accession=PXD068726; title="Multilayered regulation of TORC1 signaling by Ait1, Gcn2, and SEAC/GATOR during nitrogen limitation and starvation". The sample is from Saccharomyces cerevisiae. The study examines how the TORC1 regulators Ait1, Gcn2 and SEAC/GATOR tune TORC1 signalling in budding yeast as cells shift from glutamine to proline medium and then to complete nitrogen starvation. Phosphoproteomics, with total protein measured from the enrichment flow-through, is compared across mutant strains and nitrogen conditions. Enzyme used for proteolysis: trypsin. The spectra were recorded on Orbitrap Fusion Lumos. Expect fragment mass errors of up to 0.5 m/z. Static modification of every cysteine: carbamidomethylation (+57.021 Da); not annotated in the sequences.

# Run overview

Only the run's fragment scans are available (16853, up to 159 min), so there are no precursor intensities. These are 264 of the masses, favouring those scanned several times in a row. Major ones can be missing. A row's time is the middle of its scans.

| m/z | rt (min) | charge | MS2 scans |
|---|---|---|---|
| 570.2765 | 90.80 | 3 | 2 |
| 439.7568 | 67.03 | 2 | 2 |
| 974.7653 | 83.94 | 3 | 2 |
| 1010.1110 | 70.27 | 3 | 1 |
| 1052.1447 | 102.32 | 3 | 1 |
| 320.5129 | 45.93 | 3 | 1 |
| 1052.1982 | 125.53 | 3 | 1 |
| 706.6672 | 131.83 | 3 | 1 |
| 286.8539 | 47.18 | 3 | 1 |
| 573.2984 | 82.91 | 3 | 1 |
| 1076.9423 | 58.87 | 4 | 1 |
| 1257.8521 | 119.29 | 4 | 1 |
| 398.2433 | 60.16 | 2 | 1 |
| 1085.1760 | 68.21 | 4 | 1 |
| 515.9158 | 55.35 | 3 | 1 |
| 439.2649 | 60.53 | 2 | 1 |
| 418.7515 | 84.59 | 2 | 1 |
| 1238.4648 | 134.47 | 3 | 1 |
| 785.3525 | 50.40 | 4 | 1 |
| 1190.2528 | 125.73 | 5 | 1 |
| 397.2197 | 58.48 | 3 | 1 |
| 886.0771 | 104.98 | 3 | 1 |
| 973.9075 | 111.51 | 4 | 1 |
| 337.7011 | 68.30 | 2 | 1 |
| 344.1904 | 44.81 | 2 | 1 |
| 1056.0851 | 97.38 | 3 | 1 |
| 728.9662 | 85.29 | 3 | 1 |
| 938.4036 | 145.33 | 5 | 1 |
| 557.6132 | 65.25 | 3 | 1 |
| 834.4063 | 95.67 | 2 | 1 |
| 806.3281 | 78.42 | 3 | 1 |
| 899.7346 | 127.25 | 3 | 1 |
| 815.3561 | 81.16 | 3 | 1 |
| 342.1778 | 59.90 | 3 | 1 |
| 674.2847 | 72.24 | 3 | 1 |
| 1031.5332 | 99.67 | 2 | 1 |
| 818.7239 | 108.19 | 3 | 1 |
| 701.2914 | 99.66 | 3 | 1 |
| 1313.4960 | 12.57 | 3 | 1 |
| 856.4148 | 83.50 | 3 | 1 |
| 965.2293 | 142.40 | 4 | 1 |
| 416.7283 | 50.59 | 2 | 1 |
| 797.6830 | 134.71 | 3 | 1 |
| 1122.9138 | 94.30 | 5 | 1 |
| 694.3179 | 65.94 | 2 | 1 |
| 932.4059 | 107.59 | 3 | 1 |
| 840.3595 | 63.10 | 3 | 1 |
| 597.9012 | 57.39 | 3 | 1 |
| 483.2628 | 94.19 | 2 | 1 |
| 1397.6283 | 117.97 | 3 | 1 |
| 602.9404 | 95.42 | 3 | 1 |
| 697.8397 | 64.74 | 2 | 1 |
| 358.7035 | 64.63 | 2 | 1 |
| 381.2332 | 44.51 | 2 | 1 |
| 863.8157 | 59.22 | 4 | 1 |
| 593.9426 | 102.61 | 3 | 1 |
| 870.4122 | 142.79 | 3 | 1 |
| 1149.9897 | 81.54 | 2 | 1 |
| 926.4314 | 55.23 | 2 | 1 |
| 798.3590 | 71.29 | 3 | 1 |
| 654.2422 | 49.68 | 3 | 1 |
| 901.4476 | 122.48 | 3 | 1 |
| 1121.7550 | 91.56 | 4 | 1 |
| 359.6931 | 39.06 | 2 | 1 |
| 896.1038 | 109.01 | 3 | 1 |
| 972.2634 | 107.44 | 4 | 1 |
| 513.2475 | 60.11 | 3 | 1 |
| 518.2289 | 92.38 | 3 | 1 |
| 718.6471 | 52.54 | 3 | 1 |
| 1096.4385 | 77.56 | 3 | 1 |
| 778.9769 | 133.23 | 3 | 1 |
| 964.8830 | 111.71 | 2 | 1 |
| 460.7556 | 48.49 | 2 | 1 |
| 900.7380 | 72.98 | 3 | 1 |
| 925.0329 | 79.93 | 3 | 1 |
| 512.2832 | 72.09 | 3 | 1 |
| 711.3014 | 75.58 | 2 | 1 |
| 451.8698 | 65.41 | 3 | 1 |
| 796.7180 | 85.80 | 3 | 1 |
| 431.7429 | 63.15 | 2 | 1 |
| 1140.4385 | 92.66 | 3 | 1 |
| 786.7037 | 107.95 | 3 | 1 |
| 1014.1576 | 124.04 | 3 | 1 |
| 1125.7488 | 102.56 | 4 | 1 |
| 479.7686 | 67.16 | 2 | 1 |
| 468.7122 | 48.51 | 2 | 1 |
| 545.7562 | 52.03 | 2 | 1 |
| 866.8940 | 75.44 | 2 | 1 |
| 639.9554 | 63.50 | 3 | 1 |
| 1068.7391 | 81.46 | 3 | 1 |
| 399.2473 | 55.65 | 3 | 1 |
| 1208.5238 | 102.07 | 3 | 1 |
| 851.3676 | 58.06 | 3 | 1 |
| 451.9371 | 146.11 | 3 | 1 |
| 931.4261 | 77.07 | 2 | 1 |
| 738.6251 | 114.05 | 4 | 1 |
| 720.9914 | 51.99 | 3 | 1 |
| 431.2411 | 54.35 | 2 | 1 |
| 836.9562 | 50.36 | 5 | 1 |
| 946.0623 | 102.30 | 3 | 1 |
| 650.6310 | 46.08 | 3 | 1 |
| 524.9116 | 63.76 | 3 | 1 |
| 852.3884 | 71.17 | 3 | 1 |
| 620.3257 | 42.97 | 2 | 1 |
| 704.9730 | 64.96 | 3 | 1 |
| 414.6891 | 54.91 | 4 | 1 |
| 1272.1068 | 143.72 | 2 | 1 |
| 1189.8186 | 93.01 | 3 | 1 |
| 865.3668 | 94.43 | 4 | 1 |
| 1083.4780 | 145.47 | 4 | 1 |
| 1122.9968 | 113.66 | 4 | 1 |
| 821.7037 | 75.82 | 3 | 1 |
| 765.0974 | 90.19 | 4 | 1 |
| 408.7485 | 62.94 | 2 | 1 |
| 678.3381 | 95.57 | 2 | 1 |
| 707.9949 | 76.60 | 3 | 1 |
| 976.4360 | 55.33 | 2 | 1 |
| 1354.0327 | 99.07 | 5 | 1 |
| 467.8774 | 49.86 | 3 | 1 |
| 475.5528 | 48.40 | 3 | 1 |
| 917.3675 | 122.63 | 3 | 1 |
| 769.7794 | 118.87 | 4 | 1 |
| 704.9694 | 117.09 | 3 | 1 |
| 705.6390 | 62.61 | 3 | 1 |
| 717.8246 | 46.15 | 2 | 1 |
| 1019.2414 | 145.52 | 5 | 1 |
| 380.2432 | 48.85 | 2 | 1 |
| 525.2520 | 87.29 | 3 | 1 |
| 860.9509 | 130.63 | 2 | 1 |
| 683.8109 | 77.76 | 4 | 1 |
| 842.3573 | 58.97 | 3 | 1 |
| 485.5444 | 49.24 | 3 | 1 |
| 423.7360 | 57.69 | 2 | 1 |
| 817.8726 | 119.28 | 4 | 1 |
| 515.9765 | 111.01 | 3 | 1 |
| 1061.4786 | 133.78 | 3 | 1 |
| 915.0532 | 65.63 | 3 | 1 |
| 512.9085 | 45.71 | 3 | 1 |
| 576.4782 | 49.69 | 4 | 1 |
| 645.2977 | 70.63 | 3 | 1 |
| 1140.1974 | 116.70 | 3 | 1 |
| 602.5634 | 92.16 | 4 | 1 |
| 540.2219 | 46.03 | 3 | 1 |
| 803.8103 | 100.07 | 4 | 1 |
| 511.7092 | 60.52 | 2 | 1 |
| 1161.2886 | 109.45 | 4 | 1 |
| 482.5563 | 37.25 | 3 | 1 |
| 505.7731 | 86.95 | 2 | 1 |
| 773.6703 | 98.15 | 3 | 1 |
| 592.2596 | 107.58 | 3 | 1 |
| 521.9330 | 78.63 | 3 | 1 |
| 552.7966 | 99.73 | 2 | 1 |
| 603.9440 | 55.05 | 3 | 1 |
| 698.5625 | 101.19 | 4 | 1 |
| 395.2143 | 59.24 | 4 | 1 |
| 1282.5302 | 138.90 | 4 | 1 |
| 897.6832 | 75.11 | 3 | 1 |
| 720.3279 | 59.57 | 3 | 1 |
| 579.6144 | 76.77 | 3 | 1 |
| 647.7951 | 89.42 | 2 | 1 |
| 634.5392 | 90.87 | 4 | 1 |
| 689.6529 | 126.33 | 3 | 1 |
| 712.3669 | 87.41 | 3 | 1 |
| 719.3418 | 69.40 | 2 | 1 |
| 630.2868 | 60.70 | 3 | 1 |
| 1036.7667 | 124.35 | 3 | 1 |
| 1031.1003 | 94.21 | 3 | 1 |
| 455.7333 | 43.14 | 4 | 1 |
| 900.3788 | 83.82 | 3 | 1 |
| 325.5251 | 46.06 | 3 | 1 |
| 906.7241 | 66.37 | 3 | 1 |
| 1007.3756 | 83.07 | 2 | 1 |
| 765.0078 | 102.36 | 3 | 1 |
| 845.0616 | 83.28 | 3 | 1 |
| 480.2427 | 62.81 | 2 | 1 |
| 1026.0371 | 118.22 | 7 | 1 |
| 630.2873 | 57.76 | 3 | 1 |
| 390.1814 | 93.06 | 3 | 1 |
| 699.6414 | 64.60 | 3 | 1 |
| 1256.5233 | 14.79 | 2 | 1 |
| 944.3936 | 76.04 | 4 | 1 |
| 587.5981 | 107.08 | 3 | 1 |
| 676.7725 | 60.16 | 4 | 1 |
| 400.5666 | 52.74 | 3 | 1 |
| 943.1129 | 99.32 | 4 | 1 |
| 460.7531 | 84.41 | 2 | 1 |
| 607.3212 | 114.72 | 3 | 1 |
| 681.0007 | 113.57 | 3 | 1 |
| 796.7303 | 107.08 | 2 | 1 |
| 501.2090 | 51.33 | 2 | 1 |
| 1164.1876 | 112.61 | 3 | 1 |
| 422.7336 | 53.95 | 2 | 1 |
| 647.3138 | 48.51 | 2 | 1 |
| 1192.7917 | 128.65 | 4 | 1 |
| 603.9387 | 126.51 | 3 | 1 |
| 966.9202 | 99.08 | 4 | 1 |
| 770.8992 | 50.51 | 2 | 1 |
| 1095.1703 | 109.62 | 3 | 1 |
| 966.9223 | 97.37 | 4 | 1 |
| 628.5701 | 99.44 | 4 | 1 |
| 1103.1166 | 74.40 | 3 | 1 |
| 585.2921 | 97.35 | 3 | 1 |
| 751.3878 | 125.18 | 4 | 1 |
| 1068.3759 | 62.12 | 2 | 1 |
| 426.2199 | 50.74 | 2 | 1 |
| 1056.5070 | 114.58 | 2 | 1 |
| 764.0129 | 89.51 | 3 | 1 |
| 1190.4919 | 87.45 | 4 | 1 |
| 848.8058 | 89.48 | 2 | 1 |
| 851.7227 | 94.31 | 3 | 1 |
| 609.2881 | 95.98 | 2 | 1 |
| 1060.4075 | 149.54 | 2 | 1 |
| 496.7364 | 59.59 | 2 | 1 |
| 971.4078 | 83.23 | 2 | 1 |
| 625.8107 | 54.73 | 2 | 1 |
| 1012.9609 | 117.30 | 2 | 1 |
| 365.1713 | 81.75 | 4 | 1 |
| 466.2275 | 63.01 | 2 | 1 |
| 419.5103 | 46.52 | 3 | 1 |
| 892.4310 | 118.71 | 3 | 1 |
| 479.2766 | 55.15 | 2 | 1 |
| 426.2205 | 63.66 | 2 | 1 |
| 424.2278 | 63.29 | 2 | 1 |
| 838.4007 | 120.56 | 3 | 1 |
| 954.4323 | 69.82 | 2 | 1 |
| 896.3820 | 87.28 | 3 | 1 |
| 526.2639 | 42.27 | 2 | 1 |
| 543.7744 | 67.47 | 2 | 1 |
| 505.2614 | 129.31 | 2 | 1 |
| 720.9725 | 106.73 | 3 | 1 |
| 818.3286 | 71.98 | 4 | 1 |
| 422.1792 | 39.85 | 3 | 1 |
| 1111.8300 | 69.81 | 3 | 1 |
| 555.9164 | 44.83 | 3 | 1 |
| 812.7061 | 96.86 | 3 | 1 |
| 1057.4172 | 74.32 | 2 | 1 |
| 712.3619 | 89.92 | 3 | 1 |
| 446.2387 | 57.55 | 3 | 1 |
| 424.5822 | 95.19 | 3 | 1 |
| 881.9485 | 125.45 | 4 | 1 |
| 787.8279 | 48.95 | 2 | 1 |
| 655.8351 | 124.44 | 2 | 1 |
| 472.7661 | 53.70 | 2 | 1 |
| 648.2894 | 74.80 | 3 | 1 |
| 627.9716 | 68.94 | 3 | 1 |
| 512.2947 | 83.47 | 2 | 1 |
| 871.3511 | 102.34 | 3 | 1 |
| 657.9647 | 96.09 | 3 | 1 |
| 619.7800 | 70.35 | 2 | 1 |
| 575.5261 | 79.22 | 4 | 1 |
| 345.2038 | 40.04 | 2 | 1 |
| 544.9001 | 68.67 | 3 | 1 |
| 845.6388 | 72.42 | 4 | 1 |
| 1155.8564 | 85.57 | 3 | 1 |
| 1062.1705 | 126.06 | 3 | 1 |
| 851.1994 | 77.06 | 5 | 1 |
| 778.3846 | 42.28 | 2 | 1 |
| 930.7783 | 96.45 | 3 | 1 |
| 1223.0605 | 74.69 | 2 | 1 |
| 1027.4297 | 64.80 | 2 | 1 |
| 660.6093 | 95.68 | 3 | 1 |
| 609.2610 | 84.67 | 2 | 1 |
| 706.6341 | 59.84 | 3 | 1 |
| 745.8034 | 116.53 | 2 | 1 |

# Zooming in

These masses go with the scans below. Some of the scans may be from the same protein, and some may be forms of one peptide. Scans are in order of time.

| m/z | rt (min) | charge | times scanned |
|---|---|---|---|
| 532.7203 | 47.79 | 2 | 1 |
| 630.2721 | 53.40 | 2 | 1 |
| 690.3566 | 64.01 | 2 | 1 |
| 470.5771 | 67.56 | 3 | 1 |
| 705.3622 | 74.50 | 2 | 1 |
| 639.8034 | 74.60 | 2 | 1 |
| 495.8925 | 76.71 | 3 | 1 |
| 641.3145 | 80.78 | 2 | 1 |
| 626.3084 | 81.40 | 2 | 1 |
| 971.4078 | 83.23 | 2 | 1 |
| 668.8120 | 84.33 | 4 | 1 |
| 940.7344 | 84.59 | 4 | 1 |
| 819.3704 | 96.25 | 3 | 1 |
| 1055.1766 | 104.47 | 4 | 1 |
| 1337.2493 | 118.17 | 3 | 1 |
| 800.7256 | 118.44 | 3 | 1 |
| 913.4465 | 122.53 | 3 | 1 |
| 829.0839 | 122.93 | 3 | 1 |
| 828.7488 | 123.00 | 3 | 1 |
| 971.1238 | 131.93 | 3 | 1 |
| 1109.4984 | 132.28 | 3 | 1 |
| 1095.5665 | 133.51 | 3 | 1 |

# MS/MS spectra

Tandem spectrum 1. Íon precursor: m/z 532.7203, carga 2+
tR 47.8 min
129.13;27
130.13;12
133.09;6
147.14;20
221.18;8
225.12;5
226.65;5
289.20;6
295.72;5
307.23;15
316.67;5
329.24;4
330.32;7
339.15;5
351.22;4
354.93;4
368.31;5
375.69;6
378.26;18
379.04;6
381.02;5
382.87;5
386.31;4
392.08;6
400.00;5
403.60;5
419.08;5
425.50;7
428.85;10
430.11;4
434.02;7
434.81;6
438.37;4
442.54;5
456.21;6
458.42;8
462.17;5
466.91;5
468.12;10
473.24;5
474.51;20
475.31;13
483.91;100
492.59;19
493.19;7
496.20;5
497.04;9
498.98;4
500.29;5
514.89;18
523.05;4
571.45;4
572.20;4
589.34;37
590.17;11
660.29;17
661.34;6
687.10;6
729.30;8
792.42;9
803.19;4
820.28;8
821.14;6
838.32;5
Putative peptide: RSFT(+79.97)DACK (0.50); alternatively RS(+79.97)FTDACK (0.50)
Protein: SIT4-associating protein SAP185 (SAP185, P40856)
Assigned peaks (top candidate): 129.13 -> a1 or y1-H2O; 147.14 -> y1; 307.23 -> y2; 378.26 -> y3; 483.91 -> precursor-H3PO4++; 493.19 -> y4; 572.20 -> b4; 589.34 -> b5-H3PO4; 590.17 -> b5-H3PO4 M+1; 660.29 -> b6-H3PO4; 661.34 -> b6-H3PO4 M+1; 820.28 -> b7-H3PO4

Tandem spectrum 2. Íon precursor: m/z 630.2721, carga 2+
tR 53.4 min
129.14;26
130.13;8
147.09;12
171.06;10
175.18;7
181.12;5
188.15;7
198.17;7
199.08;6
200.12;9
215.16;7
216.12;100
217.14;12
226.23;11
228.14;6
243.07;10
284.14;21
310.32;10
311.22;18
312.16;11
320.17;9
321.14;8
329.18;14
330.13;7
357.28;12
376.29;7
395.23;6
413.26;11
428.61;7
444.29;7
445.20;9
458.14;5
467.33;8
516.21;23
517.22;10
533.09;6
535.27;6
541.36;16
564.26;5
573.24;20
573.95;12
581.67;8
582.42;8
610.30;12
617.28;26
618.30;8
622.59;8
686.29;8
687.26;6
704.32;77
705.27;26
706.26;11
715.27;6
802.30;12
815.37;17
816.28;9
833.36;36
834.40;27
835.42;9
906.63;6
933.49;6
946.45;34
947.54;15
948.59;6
Putative peptide: TNLESTAS(+79.97)NSR (0.80); alternatively TNLESTASNS(+79.97)R (0.15)
Protein: Quinidine resistance protein 3 (QDR3, P38227)
Assigned peaks (top candidate): 175.18 -> y1; 188.15 -> a2; 198.17 -> b2-H2O; 216.12 -> b2; 311.22 -> b3-H2O; 329.18 -> b3; 376.29 -> y3; 445.20 -> y4-H3PO4; 458.14 -> b4; 516.21 -> y5-H3PO4; 517.22 -> y5-H3PO4 M+1; 617.28 -> y6-H3PO4; 704.32 -> y7-H3PO4; 705.27 -> y7-H3PO4 M+1; 715.27 -> y6; 802.30 -> y7; 833.36 -> y8-H3PO4; 946.45 -> y9-H3PO4; 947.54 -> y9-H3PO4 M+1

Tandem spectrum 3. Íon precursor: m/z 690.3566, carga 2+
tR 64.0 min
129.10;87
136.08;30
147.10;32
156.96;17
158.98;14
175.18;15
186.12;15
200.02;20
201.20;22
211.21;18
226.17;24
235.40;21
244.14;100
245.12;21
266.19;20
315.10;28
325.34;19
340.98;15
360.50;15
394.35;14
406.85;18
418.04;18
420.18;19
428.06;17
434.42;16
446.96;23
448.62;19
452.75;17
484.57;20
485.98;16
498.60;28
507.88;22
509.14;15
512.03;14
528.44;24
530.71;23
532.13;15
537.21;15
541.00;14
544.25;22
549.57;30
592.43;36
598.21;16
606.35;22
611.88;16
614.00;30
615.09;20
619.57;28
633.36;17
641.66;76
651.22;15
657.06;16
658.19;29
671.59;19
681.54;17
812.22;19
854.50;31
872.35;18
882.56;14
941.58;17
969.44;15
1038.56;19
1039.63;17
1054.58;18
Putative peptide: KVLS(+79.97)SNGGEIAPK (0.90); alternatively KVLSS(+79.97)NGGEIAPK (0.10)
Protein: Quinidine resistance protein 3 (QDR3, P38227)
Assigned peaks (top candidate): 129.10 -> y1-H2O; 147.10 -> y1; 200.02 -> a2; 211.21 -> b2-NH3; 226.17 -> y2-H2O; 244.14 -> y2; 315.10 -> y3; 340.98 -> b3; 428.06 -> y4; 614.00 -> y6; 641.66 -> precursor-H3PO4++; 681.54 -> precursor-H2O++; 854.50 -> b9-H3PO4; 872.35 -> y9; 1038.56 -> b11-H3PO4; 1054.58 -> y11-H3PO4

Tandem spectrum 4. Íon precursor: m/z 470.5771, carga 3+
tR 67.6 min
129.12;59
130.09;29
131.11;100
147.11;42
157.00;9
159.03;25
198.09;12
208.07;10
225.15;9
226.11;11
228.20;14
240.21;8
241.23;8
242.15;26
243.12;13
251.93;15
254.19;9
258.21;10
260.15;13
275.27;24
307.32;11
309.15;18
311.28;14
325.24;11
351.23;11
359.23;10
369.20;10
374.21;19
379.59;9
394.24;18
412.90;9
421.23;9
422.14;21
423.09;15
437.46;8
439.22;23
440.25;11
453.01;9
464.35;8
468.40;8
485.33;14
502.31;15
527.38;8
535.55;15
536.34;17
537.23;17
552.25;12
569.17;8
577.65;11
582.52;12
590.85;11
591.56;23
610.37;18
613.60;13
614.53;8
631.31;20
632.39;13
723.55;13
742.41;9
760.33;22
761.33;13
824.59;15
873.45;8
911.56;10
Putative peptide: LQT(+79.97)NLEEQVKK (0.99)
Protein: Quinidine resistance protein 3 (QDR3, P38227)
Assigned peaks: 129.12 -> y1-H2O; 147.11 -> y1; 225.15 -> b2-NH3; 242.15 -> b2; 275.27 -> y2; 374.21 -> y3; 437.46 -> y7++; 439.22 -> b4-H3PO4; 485.33 -> y4-NH3 or y8-H2O++; 502.31 -> y4; 537.23 -> b4; 552.25 -> b5-H3PO4; 631.31 -> y5; 760.33 -> y6; 873.45 -> y7

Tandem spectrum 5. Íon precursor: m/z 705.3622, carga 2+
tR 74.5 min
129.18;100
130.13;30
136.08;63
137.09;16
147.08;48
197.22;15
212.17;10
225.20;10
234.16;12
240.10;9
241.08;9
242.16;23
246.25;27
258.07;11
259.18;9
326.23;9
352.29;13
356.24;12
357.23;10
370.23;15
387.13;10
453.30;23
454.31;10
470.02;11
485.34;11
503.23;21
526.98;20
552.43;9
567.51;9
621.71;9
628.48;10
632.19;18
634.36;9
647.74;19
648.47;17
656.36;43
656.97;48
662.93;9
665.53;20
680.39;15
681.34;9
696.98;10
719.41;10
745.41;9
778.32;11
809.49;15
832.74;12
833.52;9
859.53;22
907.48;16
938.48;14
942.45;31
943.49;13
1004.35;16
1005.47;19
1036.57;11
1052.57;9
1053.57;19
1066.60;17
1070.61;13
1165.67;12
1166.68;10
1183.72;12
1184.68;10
Putative peptide: KLQT(+79.97)NLEEQVK (0.99)
Protein: Quinidine resistance protein 3 (QDR3, P38227)
Assigned peaks: 129.18 -> y1-H2O; 147.08 -> y1; 225.20 -> b2-NH3; 242.16 -> b2; 246.25 -> y2; 352.29 -> b3-H2O; 356.24 -> y3-H2O; 370.23 -> b3; 453.30 -> b4-H3PO4; 485.34 -> y4-H2O; 503.23 -> y4; 656.36 -> precursor-H3PO4++; 680.39 -> b6-H3PO4; 745.41 -> y6; 778.32 -> b6; 809.49 -> b7-H3PO4; 859.53 -> y7; 907.48 -> b7; 938.48 -> b8-H3PO4; 942.45 -> y8-H3PO4; 943.49 -> y8-H3PO4 M+1; 1036.57 -> b8; 1066.60 -> b9-H3PO4; 1070.61 -> y9-H3PO4; 1165.67 -> b10-H3PO4; 1166.68 -> b10-H3PO4 M+1; 1183.72 -> y10-H3PO4; 1184.68 -> y10-H3PO4 M+1

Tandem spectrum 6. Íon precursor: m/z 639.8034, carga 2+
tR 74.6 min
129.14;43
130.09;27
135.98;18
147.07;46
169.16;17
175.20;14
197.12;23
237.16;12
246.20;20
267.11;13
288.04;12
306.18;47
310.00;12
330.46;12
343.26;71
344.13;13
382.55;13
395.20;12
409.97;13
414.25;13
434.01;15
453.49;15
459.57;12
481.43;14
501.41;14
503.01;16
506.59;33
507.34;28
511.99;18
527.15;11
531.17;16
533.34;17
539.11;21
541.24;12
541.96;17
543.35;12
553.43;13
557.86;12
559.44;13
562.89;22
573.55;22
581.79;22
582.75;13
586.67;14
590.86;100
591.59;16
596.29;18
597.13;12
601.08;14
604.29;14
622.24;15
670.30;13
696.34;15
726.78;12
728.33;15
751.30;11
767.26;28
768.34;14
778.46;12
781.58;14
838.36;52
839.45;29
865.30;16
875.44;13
Putative peptide: S(+79.97)VHFDQAAPVK (0.99)
Protein: GLC7-interacting protein 2 (GIP2, P40036)
Assigned peaks: 129.14 -> y1-H2O; 147.07 -> y1; 169.16 -> b2-H3PO4; 246.20 -> y2; 267.11 -> b2; 306.18 -> b3-H3PO4; 343.26 -> y3; 414.25 -> y4; 506.59 -> y9++; 590.86 -> precursor-H3PO4++; 696.34 -> b6-H3PO4; 728.33 -> y7; 767.26 -> b7-H3PO4; 768.34 -> b7-H3PO4 M+1; 838.36 -> b8-H3PO4; 839.45 -> b8-H3PO4 M+1; 865.30 -> b7; 875.44 -> y8

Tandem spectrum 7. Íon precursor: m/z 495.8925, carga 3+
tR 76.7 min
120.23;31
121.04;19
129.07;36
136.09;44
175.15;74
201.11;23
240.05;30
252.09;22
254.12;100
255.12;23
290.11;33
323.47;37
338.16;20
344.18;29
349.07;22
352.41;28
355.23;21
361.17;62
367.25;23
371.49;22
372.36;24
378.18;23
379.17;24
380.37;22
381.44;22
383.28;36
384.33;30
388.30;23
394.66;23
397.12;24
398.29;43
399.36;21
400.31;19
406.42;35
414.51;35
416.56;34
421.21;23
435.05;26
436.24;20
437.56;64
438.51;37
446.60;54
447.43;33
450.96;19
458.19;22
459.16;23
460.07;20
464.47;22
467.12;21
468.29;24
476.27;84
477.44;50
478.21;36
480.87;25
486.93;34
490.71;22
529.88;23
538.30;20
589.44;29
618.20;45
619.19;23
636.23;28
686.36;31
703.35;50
Putative peptide: RPS(+79.97)NTFNLDADR (0.95)
Protein: Low-affinity phosphate transporter PHO91 (PHO91, P27514)
Assigned peaks: 120.23 -> immonium F; 129.07 -> a1; 175.15 -> y1; 254.12 -> b2; 290.11 -> y2; 344.18 -> y3-NH3; 352.41 -> y6++; 361.17 -> y3; 421.21 -> b3; 458.19 -> y4-H2O; 459.16 -> y4-NH3; 476.27 -> y4 or y8++; 538.30 -> b5-H3PO4; 618.20 -> b5-H2O; 636.23 -> b5; 703.35 -> y6

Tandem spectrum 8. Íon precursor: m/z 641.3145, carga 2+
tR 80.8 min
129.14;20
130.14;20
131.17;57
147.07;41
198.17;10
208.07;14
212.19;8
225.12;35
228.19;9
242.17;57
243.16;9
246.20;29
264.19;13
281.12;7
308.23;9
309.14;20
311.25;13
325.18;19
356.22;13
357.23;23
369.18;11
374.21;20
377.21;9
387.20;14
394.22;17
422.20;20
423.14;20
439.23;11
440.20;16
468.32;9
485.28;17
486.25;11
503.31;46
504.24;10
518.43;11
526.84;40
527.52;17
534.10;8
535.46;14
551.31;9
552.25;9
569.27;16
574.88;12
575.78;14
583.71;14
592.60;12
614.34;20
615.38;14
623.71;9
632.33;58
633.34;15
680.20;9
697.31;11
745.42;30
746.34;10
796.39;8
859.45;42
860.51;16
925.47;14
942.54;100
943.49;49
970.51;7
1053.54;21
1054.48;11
Against scan 4, this peptide measures about 128.10 Da lighter. Shared peaks include that scan's b2 and y1. Shifted by that mass: scan 4's y3 to 246.20 (y2 here), y4 to 374.21 (y3 here), y5 to 503.31 (y4 here), y7 to 745.42 (y6 here).
Putative peptide: LQT(+79.97)NLEEQVK (0.99)
Protein: Quinidine resistance protein 3 (QDR3, P38227)
Assigned peaks: 129.14 -> y1-H2O; 147.07 -> y1; 225.12 -> b2-NH3; 228.19 -> y2-H2O; 242.17 -> b2; 246.20 -> y2; 325.18 -> b3-H3PO4; 356.22 -> y3-H2O; 357.23 -> y3-NH3; 374.21 -> y3; 423.14 -> b3; 439.23 -> b4-H3PO4; 485.28 -> y4-H2O; 503.31 -> y4; 504.24 -> y4 M+1; 592.60 -> precursor-H3PO4++; 614.34 -> y5-H2O; 745.42 -> y6; 746.34 -> y6 M+1; 859.45 -> y7; 860.51 -> y7 M+1; 942.54 -> y8-H3PO4; 943.49 -> y8-H3PO4 M+1

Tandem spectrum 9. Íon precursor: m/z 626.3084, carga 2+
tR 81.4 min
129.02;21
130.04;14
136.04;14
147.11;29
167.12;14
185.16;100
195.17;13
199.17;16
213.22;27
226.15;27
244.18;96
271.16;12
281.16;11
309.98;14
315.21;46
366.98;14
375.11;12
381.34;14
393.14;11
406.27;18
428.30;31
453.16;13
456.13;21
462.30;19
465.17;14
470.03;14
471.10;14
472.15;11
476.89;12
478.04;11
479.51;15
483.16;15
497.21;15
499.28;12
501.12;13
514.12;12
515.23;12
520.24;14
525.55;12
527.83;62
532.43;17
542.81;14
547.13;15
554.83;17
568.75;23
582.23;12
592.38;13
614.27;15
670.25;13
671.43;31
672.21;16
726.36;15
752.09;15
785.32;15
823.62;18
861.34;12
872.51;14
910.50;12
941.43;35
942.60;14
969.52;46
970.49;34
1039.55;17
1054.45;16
Against scan 3, this peptide measures about 128.10 Da lighter. Shared peaks include scan 3's y1, y2, y3, y4, y6 and y9. Moved by the same mass: that scan's b3 to 213.22 (b2 here).
Putative peptide: VLS(+79.97)SNGGEIAPK (0.70); alternatively VLSS(+79.97)NGGEIAPK (0.30)
Protein: Quinidine resistance protein 3 (QDR3, P38227)
Assigned peaks (top candidate): 147.11 -> y1; 185.16 -> a2; 195.17 -> b2-H2O; 213.22 -> b2; 226.15 -> y2-H2O; 244.18 -> y2; 315.21 -> y3; 428.30 -> y4; 520.24 -> y10++; 527.83 -> y11-H3PO4++; 614.27 -> y6; 671.43 -> y7; 726.36 -> b8-H3PO4; 785.32 -> y8; 872.51 -> y9; 910.50 -> b10-H3PO4; 941.43 -> y10-H3PO4; 942.60 -> y10-H3PO4 M+1; 1039.55 -> y10

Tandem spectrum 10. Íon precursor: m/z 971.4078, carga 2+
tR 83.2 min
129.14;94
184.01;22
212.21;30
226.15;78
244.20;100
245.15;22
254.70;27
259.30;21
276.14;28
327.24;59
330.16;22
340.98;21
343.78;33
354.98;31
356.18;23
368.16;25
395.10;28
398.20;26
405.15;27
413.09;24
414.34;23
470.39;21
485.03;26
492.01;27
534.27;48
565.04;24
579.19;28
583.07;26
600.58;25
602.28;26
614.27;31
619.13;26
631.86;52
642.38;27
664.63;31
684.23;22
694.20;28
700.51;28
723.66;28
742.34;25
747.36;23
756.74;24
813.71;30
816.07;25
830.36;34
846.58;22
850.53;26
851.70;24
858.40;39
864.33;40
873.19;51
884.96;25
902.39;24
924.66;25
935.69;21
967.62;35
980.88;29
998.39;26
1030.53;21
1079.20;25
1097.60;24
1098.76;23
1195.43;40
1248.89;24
Putative peptide: AGTYCNVSSTSKQS(+79.97)DEK (0.30); alternatively AGTY(+79.97)CNVSSTSKQSDEK (0.15); alternatively AGT(+79.97)YCNVSSTSKQSDEK (0.05); alternatively none of these (0.50)
Protein: mRNA decay factor CTH2 (TIS11, P47977), if the peptide is right
Assigned peaks (top candidate): 129.14 -> b2; 212.21 -> b3-H2O; 276.14 -> y2; 858.40 -> y15-H3PO4++

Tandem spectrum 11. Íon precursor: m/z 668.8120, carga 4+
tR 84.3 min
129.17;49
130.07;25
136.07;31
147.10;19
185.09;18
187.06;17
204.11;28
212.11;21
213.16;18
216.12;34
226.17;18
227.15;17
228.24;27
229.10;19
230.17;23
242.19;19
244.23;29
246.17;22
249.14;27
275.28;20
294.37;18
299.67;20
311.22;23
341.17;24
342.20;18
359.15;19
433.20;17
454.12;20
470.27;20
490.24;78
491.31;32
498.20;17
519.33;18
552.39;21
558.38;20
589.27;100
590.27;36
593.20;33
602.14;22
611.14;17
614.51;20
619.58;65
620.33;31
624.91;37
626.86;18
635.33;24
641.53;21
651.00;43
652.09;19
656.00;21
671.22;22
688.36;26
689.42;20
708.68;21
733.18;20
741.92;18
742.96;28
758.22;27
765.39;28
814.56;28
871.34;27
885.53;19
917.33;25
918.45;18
Putative peptide: SKS(+79.97)NANASWKDDELQNDVVGSAAGK as its M+1 isotope (0.50); alternatively SKSNANAS(+79.97)WKDDELQNDVVGSAAGK as its M+1 isotope (0.40); alternatively S(+79.97)KSNANASWKDDELQNDVVGSAAGK as its M+1 isotope (0.10)
Protein: Actin cytoskeleton-regulatory complex protein SLA1 (SLA1, P32790)
Assigned peaks (top candidate): 129.17 -> y1-H2O; 147.10 -> y1; 187.06 -> y2-NH3; 204.11 -> y2; 216.12 -> b2; 249.14 -> b4++; 275.28 -> y3; 433.20 -> y5; 470.27 -> b5-H3PO4; 490.24 -> y6; 491.31 -> y6 M+1; 589.27 -> y7; 590.27 -> y7 M+1; 635.33 -> b11++ or y13-H2O++; 688.36 -> y8; 917.33 -> y10; 918.45 -> y10 M+1

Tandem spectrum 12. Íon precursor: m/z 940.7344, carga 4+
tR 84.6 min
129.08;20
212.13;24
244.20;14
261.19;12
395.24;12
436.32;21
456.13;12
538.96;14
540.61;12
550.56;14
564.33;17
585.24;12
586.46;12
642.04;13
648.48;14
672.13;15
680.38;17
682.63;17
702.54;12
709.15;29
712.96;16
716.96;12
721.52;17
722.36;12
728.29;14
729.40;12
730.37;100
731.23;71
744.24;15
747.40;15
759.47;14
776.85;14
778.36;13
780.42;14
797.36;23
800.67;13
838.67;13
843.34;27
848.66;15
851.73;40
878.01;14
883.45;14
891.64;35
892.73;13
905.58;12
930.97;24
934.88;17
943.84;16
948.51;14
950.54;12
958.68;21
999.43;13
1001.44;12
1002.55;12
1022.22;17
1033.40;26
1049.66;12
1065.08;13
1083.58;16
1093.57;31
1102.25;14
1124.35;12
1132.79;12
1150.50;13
Putative peptide: ELPPIKPPRPTSTTSVPNTTSVPPAESSNNNNSSNK (0.90)
Protein: Actin cytoskeleton-regulatory complex protein SLA1 (SLA1, P32790)
Assigned peaks: 129.08 -> y1-H2O; 261.19 -> y2; 730.37 -> y14++; 851.73 -> b16++; 891.64 -> y8; 892.73 -> y8 M+1

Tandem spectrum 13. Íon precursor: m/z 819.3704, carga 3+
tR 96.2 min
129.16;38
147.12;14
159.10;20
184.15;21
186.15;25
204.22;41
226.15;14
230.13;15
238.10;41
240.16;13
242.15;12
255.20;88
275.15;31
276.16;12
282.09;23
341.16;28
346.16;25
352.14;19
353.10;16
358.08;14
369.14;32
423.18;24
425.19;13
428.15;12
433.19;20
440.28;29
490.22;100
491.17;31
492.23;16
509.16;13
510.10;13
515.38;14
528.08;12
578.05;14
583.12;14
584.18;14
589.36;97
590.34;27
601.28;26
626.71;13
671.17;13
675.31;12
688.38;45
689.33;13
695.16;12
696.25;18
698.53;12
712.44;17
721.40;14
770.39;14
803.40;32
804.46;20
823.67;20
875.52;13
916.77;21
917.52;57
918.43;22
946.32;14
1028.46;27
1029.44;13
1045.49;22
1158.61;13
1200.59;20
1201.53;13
Putative peptide: S(+79.97)NANASWKDDELQNDVVGSAAGK (0.99)
Protein: Actin cytoskeleton-regulatory complex protein SLA1 (SLA1, P32790)
Assigned peaks: 129.16 -> y1-H2O; 147.12 -> y1; 159.10 -> immonium W; 184.15 -> b2-H3PO4; 186.15 -> y2-H2O; 204.22 -> y2; 275.15 -> y3; 282.09 -> b2; 346.16 -> y4; 369.14 -> b4-H3PO4; 433.19 -> y5; 490.22 -> y6; 491.17 -> y6 M+1; 510.10 -> a5; 589.36 -> y7; 590.34 -> y7 M+1; 688.38 -> y8; 689.33 -> y8 M+1; 721.40 -> b13-H3PO4++; 770.39 -> b13++; 803.40 -> y9; 804.46 -> y9 M+1; 823.67 -> y16++; 916.77 -> y17++; 917.52 -> y10; 918.43 -> y10 M+1; 1028.46 -> y11-NH3; 1029.44 -> y11-NH3 M+1; 1045.49 -> y11; 1158.61 -> y12

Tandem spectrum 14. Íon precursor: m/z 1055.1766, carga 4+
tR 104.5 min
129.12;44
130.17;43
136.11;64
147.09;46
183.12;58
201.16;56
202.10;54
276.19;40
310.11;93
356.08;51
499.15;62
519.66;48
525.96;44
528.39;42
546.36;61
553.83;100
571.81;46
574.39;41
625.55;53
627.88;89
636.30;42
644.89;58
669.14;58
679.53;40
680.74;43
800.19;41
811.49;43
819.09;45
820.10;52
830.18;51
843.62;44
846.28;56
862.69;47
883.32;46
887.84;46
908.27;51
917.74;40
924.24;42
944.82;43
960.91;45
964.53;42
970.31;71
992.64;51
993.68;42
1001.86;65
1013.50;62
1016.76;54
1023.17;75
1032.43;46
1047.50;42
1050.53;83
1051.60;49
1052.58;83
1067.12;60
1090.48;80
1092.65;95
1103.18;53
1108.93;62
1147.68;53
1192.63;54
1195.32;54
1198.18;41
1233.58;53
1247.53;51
Putative peptide: no reliable match

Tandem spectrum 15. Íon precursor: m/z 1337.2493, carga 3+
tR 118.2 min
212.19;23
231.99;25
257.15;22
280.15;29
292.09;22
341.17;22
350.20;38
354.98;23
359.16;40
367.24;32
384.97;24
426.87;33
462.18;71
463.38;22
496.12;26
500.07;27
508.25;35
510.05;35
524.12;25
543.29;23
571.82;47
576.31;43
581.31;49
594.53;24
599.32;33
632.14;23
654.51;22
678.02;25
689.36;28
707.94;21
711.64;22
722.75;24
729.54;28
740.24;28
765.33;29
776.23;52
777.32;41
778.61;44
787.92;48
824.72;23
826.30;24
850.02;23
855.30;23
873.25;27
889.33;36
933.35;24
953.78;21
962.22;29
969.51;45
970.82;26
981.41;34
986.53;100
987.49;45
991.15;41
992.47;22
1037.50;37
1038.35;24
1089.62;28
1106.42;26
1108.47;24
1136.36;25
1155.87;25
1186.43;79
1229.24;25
Putative peptide: S(+79.97)PSIHGTSLEDPDGDTEMTDGGAGSGLNEDPLSLNNNSK as its M+1 isotope (0.65); alternatively SPSIHGTS(+79.97)LEDPDGDTEMTDGGAGSGLNEDPLSLNNNSK as its M+1 isotope (0.10); alternatively SPS(+79.97)IHGTSLEDPDGDTEMTDGGAGSGLNEDPLSLNNNSK as its M+1 isotope (0.05); alternatively SPSIHGT(+79.97)SLEDPDGDTEMTDGGAGSGLNEDPLSLNNNSK as its M+1 isotope (0.05)
Protein: WD repeat-containing protein YPL247C (YPL247C, Q12523)
Assigned peaks (top candidate): 367.24 -> b4-H3PO4; 462.18 -> y4; 463.38 -> y4 M+1; 496.12 -> b10-H3PO4++; 576.31 -> y5; 689.36 -> y6; 729.54 -> y13++; 776.23 -> y7; 889.33 -> y8; 986.53 -> y9; 987.49 -> y9 M+1; 1106.42 -> b11-H3PO4; 1186.43 -> b11-H2O

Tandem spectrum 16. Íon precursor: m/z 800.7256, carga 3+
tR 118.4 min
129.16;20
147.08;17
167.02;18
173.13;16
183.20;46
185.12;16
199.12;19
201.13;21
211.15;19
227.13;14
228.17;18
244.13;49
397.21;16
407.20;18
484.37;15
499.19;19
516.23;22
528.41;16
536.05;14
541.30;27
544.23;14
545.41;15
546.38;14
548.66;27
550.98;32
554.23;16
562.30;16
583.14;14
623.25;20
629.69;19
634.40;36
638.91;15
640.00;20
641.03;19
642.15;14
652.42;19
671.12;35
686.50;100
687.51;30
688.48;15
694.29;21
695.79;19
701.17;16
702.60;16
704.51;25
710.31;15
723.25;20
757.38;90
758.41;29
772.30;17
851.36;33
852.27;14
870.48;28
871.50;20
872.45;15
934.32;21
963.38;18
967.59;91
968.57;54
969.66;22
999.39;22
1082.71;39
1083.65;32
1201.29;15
Putative peptide: LNDNSNNSGSDTVDPLAGLNNLR (0.99)
Protein: Protein PSP1 (PSP1, P50896)
Assigned peaks: 211.15 -> b2-NH3; 228.17 -> b2; 484.37 -> y9++; 499.19 -> y4-NH3; 516.23 -> y4; 544.23 -> b5; 550.98 -> b11-H2O++; 686.50 -> y6; 687.51 -> y6 M+1; 757.38 -> y7; 758.41 -> y7 M+1; 772.30 -> b7; 870.48 -> y8; 871.50 -> y8 M+1; 967.59 -> y9; 968.57 -> y9 M+1; 1082.71 -> y10; 1083.65 -> y10 M+1

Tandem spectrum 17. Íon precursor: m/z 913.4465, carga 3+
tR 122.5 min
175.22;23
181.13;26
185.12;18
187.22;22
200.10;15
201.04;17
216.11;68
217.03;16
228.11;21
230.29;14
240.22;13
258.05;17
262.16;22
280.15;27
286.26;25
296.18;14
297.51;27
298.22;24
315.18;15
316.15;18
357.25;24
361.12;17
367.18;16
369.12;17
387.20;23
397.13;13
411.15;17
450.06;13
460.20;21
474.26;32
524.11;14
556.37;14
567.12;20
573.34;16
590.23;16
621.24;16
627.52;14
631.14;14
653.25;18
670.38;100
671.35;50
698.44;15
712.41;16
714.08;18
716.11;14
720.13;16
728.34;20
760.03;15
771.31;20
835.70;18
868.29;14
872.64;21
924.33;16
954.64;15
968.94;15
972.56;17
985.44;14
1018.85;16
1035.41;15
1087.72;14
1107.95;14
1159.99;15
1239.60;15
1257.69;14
Putative peptide: SQVGEAPSLLSSNNTS(+79.97)NSNTPVSVIR (0.25); alternatively SQVGEAPS(+79.97)LLSSNNTSNSNTPVSVIR (0.15); alternatively SQVGEAPSLLSSNNT(+79.97)SNSNTPVSVIR (0.15); alternatively SQVGEAPSLLS(+79.97)SNNTSNSNTPVSVIR (0.10); alternatively none of these (0.35)
Protein: Protein PTI1 (PTI1, P39927), if the peptide is right
Assigned peaks (top candidate): 175.22 -> y1; 216.11 -> b2; 315.18 -> b3; 387.20 -> y3; 474.26 -> y4; 573.34 -> y5; 670.38 -> y6; 671.35 -> y6 M+1; 728.34 -> a8; 771.31 -> y7; 972.56 -> y9; 1035.41 -> y19++ or b20++

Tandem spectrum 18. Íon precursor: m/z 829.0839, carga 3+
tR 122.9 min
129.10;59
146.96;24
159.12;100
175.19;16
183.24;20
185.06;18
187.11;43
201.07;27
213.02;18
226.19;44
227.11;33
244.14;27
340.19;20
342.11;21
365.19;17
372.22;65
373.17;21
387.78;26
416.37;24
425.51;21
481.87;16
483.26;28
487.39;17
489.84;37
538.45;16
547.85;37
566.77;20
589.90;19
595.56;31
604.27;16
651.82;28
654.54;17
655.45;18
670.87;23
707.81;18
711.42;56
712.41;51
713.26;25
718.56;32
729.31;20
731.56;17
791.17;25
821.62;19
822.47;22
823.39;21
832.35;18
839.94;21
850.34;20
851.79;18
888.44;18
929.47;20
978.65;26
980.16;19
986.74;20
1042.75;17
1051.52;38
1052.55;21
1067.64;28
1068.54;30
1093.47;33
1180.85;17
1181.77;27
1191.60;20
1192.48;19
Putative peptide: KS(+79.97)EFTGSMQDLLDLQPLEPKK as its M+1 isotope (0.60); alternatively KSEFT(+79.97)GSMQDLLDLQPLEPKK as its M+1 isotope (0.25); alternatively KSEFTGS(+79.97)MQDLLDLQPLEPKK as its M+1 isotope (0.15)
Protein: Actin cytoskeleton-regulatory complex protein SLA1 (SLA1, P32790)
Assigned peaks (top candidate): 129.10 -> y1-H2O; 146.96 -> y1; 213.02 -> b3++; 372.22 -> y3; 373.17 -> y3 M+1; 483.26 -> y4-H2O; 489.84 -> b9-H3PO4++; 711.42 -> y6; 822.47 -> y7-NH3; 850.34 -> b8-H3PO4; 1067.64 -> y9; 1093.47 -> b10-H3PO4; 1180.85 -> y10; 1191.60 -> b10

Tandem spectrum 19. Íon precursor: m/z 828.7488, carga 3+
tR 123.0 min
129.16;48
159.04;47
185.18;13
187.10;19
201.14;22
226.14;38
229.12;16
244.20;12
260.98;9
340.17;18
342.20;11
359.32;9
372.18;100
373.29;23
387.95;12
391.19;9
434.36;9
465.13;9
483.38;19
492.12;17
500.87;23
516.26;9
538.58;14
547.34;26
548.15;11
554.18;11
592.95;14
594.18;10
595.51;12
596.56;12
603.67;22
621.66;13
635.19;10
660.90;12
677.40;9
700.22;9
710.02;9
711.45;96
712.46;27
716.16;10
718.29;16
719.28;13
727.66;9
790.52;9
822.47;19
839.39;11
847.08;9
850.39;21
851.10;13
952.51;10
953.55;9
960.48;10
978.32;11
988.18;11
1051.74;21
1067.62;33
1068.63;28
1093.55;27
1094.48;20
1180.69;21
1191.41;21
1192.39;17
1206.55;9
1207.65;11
Putative peptide: KSEFTGS(+79.97)MQDLLDLQPLEPKK (0.55); alternatively KSEFT(+79.97)GSMQDLLDLQPLEPKK (0.25); alternatively KS(+79.97)EFTGSMQDLLDLQPLEPKK (0.15)
Protein: Actin cytoskeleton-regulatory complex protein SLA1 (SLA1, P32790)
Assigned peaks (top candidate): 129.16 -> y1-H2O; 372.18 -> y3; 373.29 -> y3 M+1; 492.12 -> b4; 547.34 -> b10-H3PO4++; 603.67 -> b11-H3PO4++; 711.45 -> y6; 712.46 -> y6 M+1; 822.47 -> y7-NH3; 839.39 -> y7; 850.39 -> b8-H3PO4; 952.51 -> y8; 978.32 -> b9-H3PO4; 1067.62 -> y9; 1068.63 -> y9 M+1; 1180.69 -> y10; 1191.41 -> b10; 1192.39 -> b10 M+1; 1206.55 -> b11-H3PO4

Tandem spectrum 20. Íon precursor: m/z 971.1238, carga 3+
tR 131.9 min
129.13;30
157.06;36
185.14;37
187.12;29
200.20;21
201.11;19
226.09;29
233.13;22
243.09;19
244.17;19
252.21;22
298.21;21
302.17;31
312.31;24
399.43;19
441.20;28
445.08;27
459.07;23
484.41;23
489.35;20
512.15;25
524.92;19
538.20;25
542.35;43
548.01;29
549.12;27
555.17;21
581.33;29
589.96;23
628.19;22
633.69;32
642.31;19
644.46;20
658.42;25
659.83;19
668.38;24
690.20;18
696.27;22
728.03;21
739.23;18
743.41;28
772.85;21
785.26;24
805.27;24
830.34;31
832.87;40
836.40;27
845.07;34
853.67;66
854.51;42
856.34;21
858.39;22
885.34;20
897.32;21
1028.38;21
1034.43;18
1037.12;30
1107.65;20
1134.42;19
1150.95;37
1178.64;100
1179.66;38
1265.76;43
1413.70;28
Putative peptide: SPMYS(+79.97)PLDFSPPVFSPNHSQLQQAR as its M+1 isotope (0.80); alternatively S(+79.97)PMYSPLDFSPPVFSPNHSQLQQAR as its M+1 isotope (0.10); alternatively SPMYSPLDFS(+79.97)PPVFSPNHSQLQQAR as its M+1 isotope (0.05)
Protein: WD repeat-containing protein YPL247C (YPL247C, Q12523)
Assigned peaks (top candidate): 157.06 -> a2 or y1-H2O; 185.14 -> b2; 298.21 -> b3-H2O; 484.41 -> y8++ or y4-H2O; 589.96 -> y10++; 628.19 -> b5-H2O; 633.69 -> y11++; 743.41 -> y6 or b6; 805.27 -> y14++; 830.34 -> y7; 853.67 -> y15++; 856.34 -> b7; 897.32 -> y16++; 1028.38 -> y18++; 1107.65 -> b10-H3PO4; 1178.64 -> y10; 1179.66 -> y10 M+1; 1265.76 -> y11

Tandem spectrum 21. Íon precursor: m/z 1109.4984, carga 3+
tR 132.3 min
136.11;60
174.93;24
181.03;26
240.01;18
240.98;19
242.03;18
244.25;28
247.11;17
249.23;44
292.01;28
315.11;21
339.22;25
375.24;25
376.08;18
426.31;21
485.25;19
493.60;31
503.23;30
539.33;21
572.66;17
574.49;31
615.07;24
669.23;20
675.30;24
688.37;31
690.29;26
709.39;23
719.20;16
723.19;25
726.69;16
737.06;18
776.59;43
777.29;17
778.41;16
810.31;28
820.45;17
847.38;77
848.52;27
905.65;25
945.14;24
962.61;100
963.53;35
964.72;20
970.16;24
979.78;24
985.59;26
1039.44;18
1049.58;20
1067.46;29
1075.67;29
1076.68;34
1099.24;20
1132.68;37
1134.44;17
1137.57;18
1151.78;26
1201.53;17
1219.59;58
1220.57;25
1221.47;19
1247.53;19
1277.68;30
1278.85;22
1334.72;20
Putative peptide: IYT(+79.97)EASRSLY(+79.97)EYQLDDSGIDATTAQVTR (0.15); alternatively IYT(+79.97)EASRS(+79.97)LYEYQLDDSGIDATTAQVTR (0.10); alternatively IYT(+79.97)EAS(+79.97)RSLYEYQLDDSGIDATTAQVTR (0.10); alternatively IYTEAS(+79.97)RSLY(+79.97)EYQLDDSGIDATTAQVTR (0.10); alternatively none of these (0.55)
Protein: Quinidine resistance protein 3 (QDR3, P38227), if the peptide is right
Assigned peaks (top candidate): 136.11 -> immonium Y; 249.23 -> a2; 375.24 -> y3; 503.23 -> y4; 574.49 -> y5; 675.30 -> y6; 688.37 -> b11-H3PO4++; 776.59 -> y7; 847.38 -> y8; 848.52 -> y8 M+1; 962.61 -> y9; 963.53 -> y9 M+1; 1075.67 -> y10; 1076.68 -> precursor-H3PO4+++; 1132.68 -> y11; 1219.59 -> y12; 1220.57 -> y12 M+1; 1277.68 -> b22-H3PO4++; 1334.72 -> y13

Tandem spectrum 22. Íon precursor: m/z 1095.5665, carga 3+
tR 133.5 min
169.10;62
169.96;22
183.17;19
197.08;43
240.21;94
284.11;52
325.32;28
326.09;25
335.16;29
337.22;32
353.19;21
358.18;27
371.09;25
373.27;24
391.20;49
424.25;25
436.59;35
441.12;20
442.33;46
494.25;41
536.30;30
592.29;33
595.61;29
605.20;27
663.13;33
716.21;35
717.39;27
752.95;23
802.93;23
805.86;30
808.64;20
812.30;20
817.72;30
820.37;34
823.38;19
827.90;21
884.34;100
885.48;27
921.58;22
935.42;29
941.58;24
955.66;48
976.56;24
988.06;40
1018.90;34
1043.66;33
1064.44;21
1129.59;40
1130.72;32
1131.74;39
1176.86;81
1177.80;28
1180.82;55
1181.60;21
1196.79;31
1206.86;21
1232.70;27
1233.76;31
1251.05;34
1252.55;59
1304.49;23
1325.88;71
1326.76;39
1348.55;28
Putative peptide: DLEPVKTGGTTVPAAPVS(+79.97)SAPVSSAPAPLDPFK as its M+1 isotope (0.25); alternatively DLEPVKTGGTTVPAAPVSS(+79.97)APVSSAPAPLDPFK as its M+1 isotope (0.20); alternatively DLEPVKTGGTT(+79.97)VPAAPVSSAPVSSAPAPLDPFK as its M+1 isotope (0.20); alternatively DLEPVKTGGT(+79.97)TVPAAPVSSAPVSSAPAPLDPFK as its M+1 isotope (0.15); alternatively none of these (0.20)
Protein: Actin cytoskeleton-regulatory complex protein SLA1 (SLA1, P32790)
Assigned peaks (top candidate): 358.18 -> b3; 373.27 -> y3-H2O; 391.20 -> y3; 536.30 -> b5-H2O; 716.21 -> y6; 808.64 -> b17-H2O++; 817.72 -> b17++; 823.38 -> b8-NH3; 884.34 -> y8; 885.48 -> y8 M+1; 935.42 -> b19-H2O++; 955.66 -> y9; 1043.66 -> y21++; 1129.59 -> y11; 1130.72 -> y11 M+1; 1251.05 -> y26++; 1325.88 -> y13; 1326.76 -> y13 M+1; 1348.55 -> b14-H2O

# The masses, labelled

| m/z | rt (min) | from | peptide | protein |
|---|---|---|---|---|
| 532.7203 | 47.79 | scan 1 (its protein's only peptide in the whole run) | RSFT(+79.97)DACK (site uncertain) | SAP185 (rests on one peptide) |
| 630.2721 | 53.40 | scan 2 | TNLESTAS(+79.97)NSR (site uncertain) | QDR3 |
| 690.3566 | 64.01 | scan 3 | KVLS(+79.97)SNGGEIAPK (site uncertain) | QDR3 |
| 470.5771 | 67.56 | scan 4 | LQT(+79.97)NLEEQVKK | QDR3 |
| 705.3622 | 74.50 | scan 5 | KLQT(+79.97)NLEEQVK | QDR3 |
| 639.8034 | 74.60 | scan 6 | S(+79.97)VHFDQAAPVK | GIP2 |
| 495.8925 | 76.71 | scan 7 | RPS(+79.97)NTFNLDADR | PHO91 |
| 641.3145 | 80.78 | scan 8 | LQT(+79.97)NLEEQVK | QDR3 |
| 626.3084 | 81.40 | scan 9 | VLS(+79.97)SNGGEIAPK (site uncertain) | QDR3 |
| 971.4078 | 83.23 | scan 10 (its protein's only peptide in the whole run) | AGTYCNVSSTSKQS(+79.97)DEK (only a guess) | TIS11, if the peptide is right (rests on one peptide) |
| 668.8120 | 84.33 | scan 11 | SKS(+79.97)NANASWKDDELQNDVVGSAAGK as its M+1 isotope (site uncertain) | SLA1 |
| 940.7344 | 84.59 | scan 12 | ELPPIKPPRPTSTTSVPNTTSVPPAESSNNNNSSNK | SLA1 |
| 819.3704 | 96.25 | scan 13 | S(+79.97)NANASWKDDELQNDVVGSAAGK | SLA1 |
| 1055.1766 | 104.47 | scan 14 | not assigned | - |
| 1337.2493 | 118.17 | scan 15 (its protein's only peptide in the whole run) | S(+79.97)PSIHGTSLEDPDGDTEMTDGGAGSGLNEDPLSLNNNSK as its M+1 isotope (site uncertain) | YPL247C (rests on one peptide) |
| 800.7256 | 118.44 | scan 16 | LNDNSNNSGSDTVDPLAGLNNLR | PSP1 |
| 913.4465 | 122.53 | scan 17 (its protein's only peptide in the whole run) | SQVGEAPSLLSSNNTS(+79.97)NSNTPVSVIR (only a guess) | PTI1, if the peptide is right (rests on one peptide) |
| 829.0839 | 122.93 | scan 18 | KS(+79.97)EFTGSMQDLLDLQPLEPKK as its M+1 isotope (site uncertain) | SLA1 |
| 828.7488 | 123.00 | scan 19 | KSEFTGS(+79.97)MQDLLDLQPLEPKK (site uncertain) | SLA1 |
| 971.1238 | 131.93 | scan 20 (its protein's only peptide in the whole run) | SPMYS(+79.97)PLDFSPPVFSPNHSQLQQAR as its M+1 isotope (site uncertain) | YPL247C (rests on one peptide) |
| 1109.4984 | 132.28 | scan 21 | IYT(+79.97)EASRSLY(+79.97)EYQLDDSGIDATTAQVTR (only a guess) | QDR3, if the peptide is right |
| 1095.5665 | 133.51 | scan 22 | DLEPVKTGGTTVPAAPVS(+79.97)SAPVSSAPAPLDPFK as its M+1 isotope (site uncertain) | SLA1 |

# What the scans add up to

- Scans 2, 3, 4, 5, 8 and 9: 6 peptides of Quinidine resistance protein 3 (QDR3, P38227). These scans cover residues 50-60 and 422-445 of its 689 residues. Scan 21 may belong here too.
- Scans 11, 12, 13, 18, 19 and 22: 5 peptides of Actin cytoskeleton-regulatory complex protein SLA1 (SLA1, P32790). These scans cover residues 447-471, 619-654, 793-813 and 825-857 of its 1244 residues.
- Scans 15 and 20: 2 peptides of WD repeat-containing protein YPL247C (YPL247C, Q12523). These scans cover residues 78-102 and 438-476 of its 523 residues.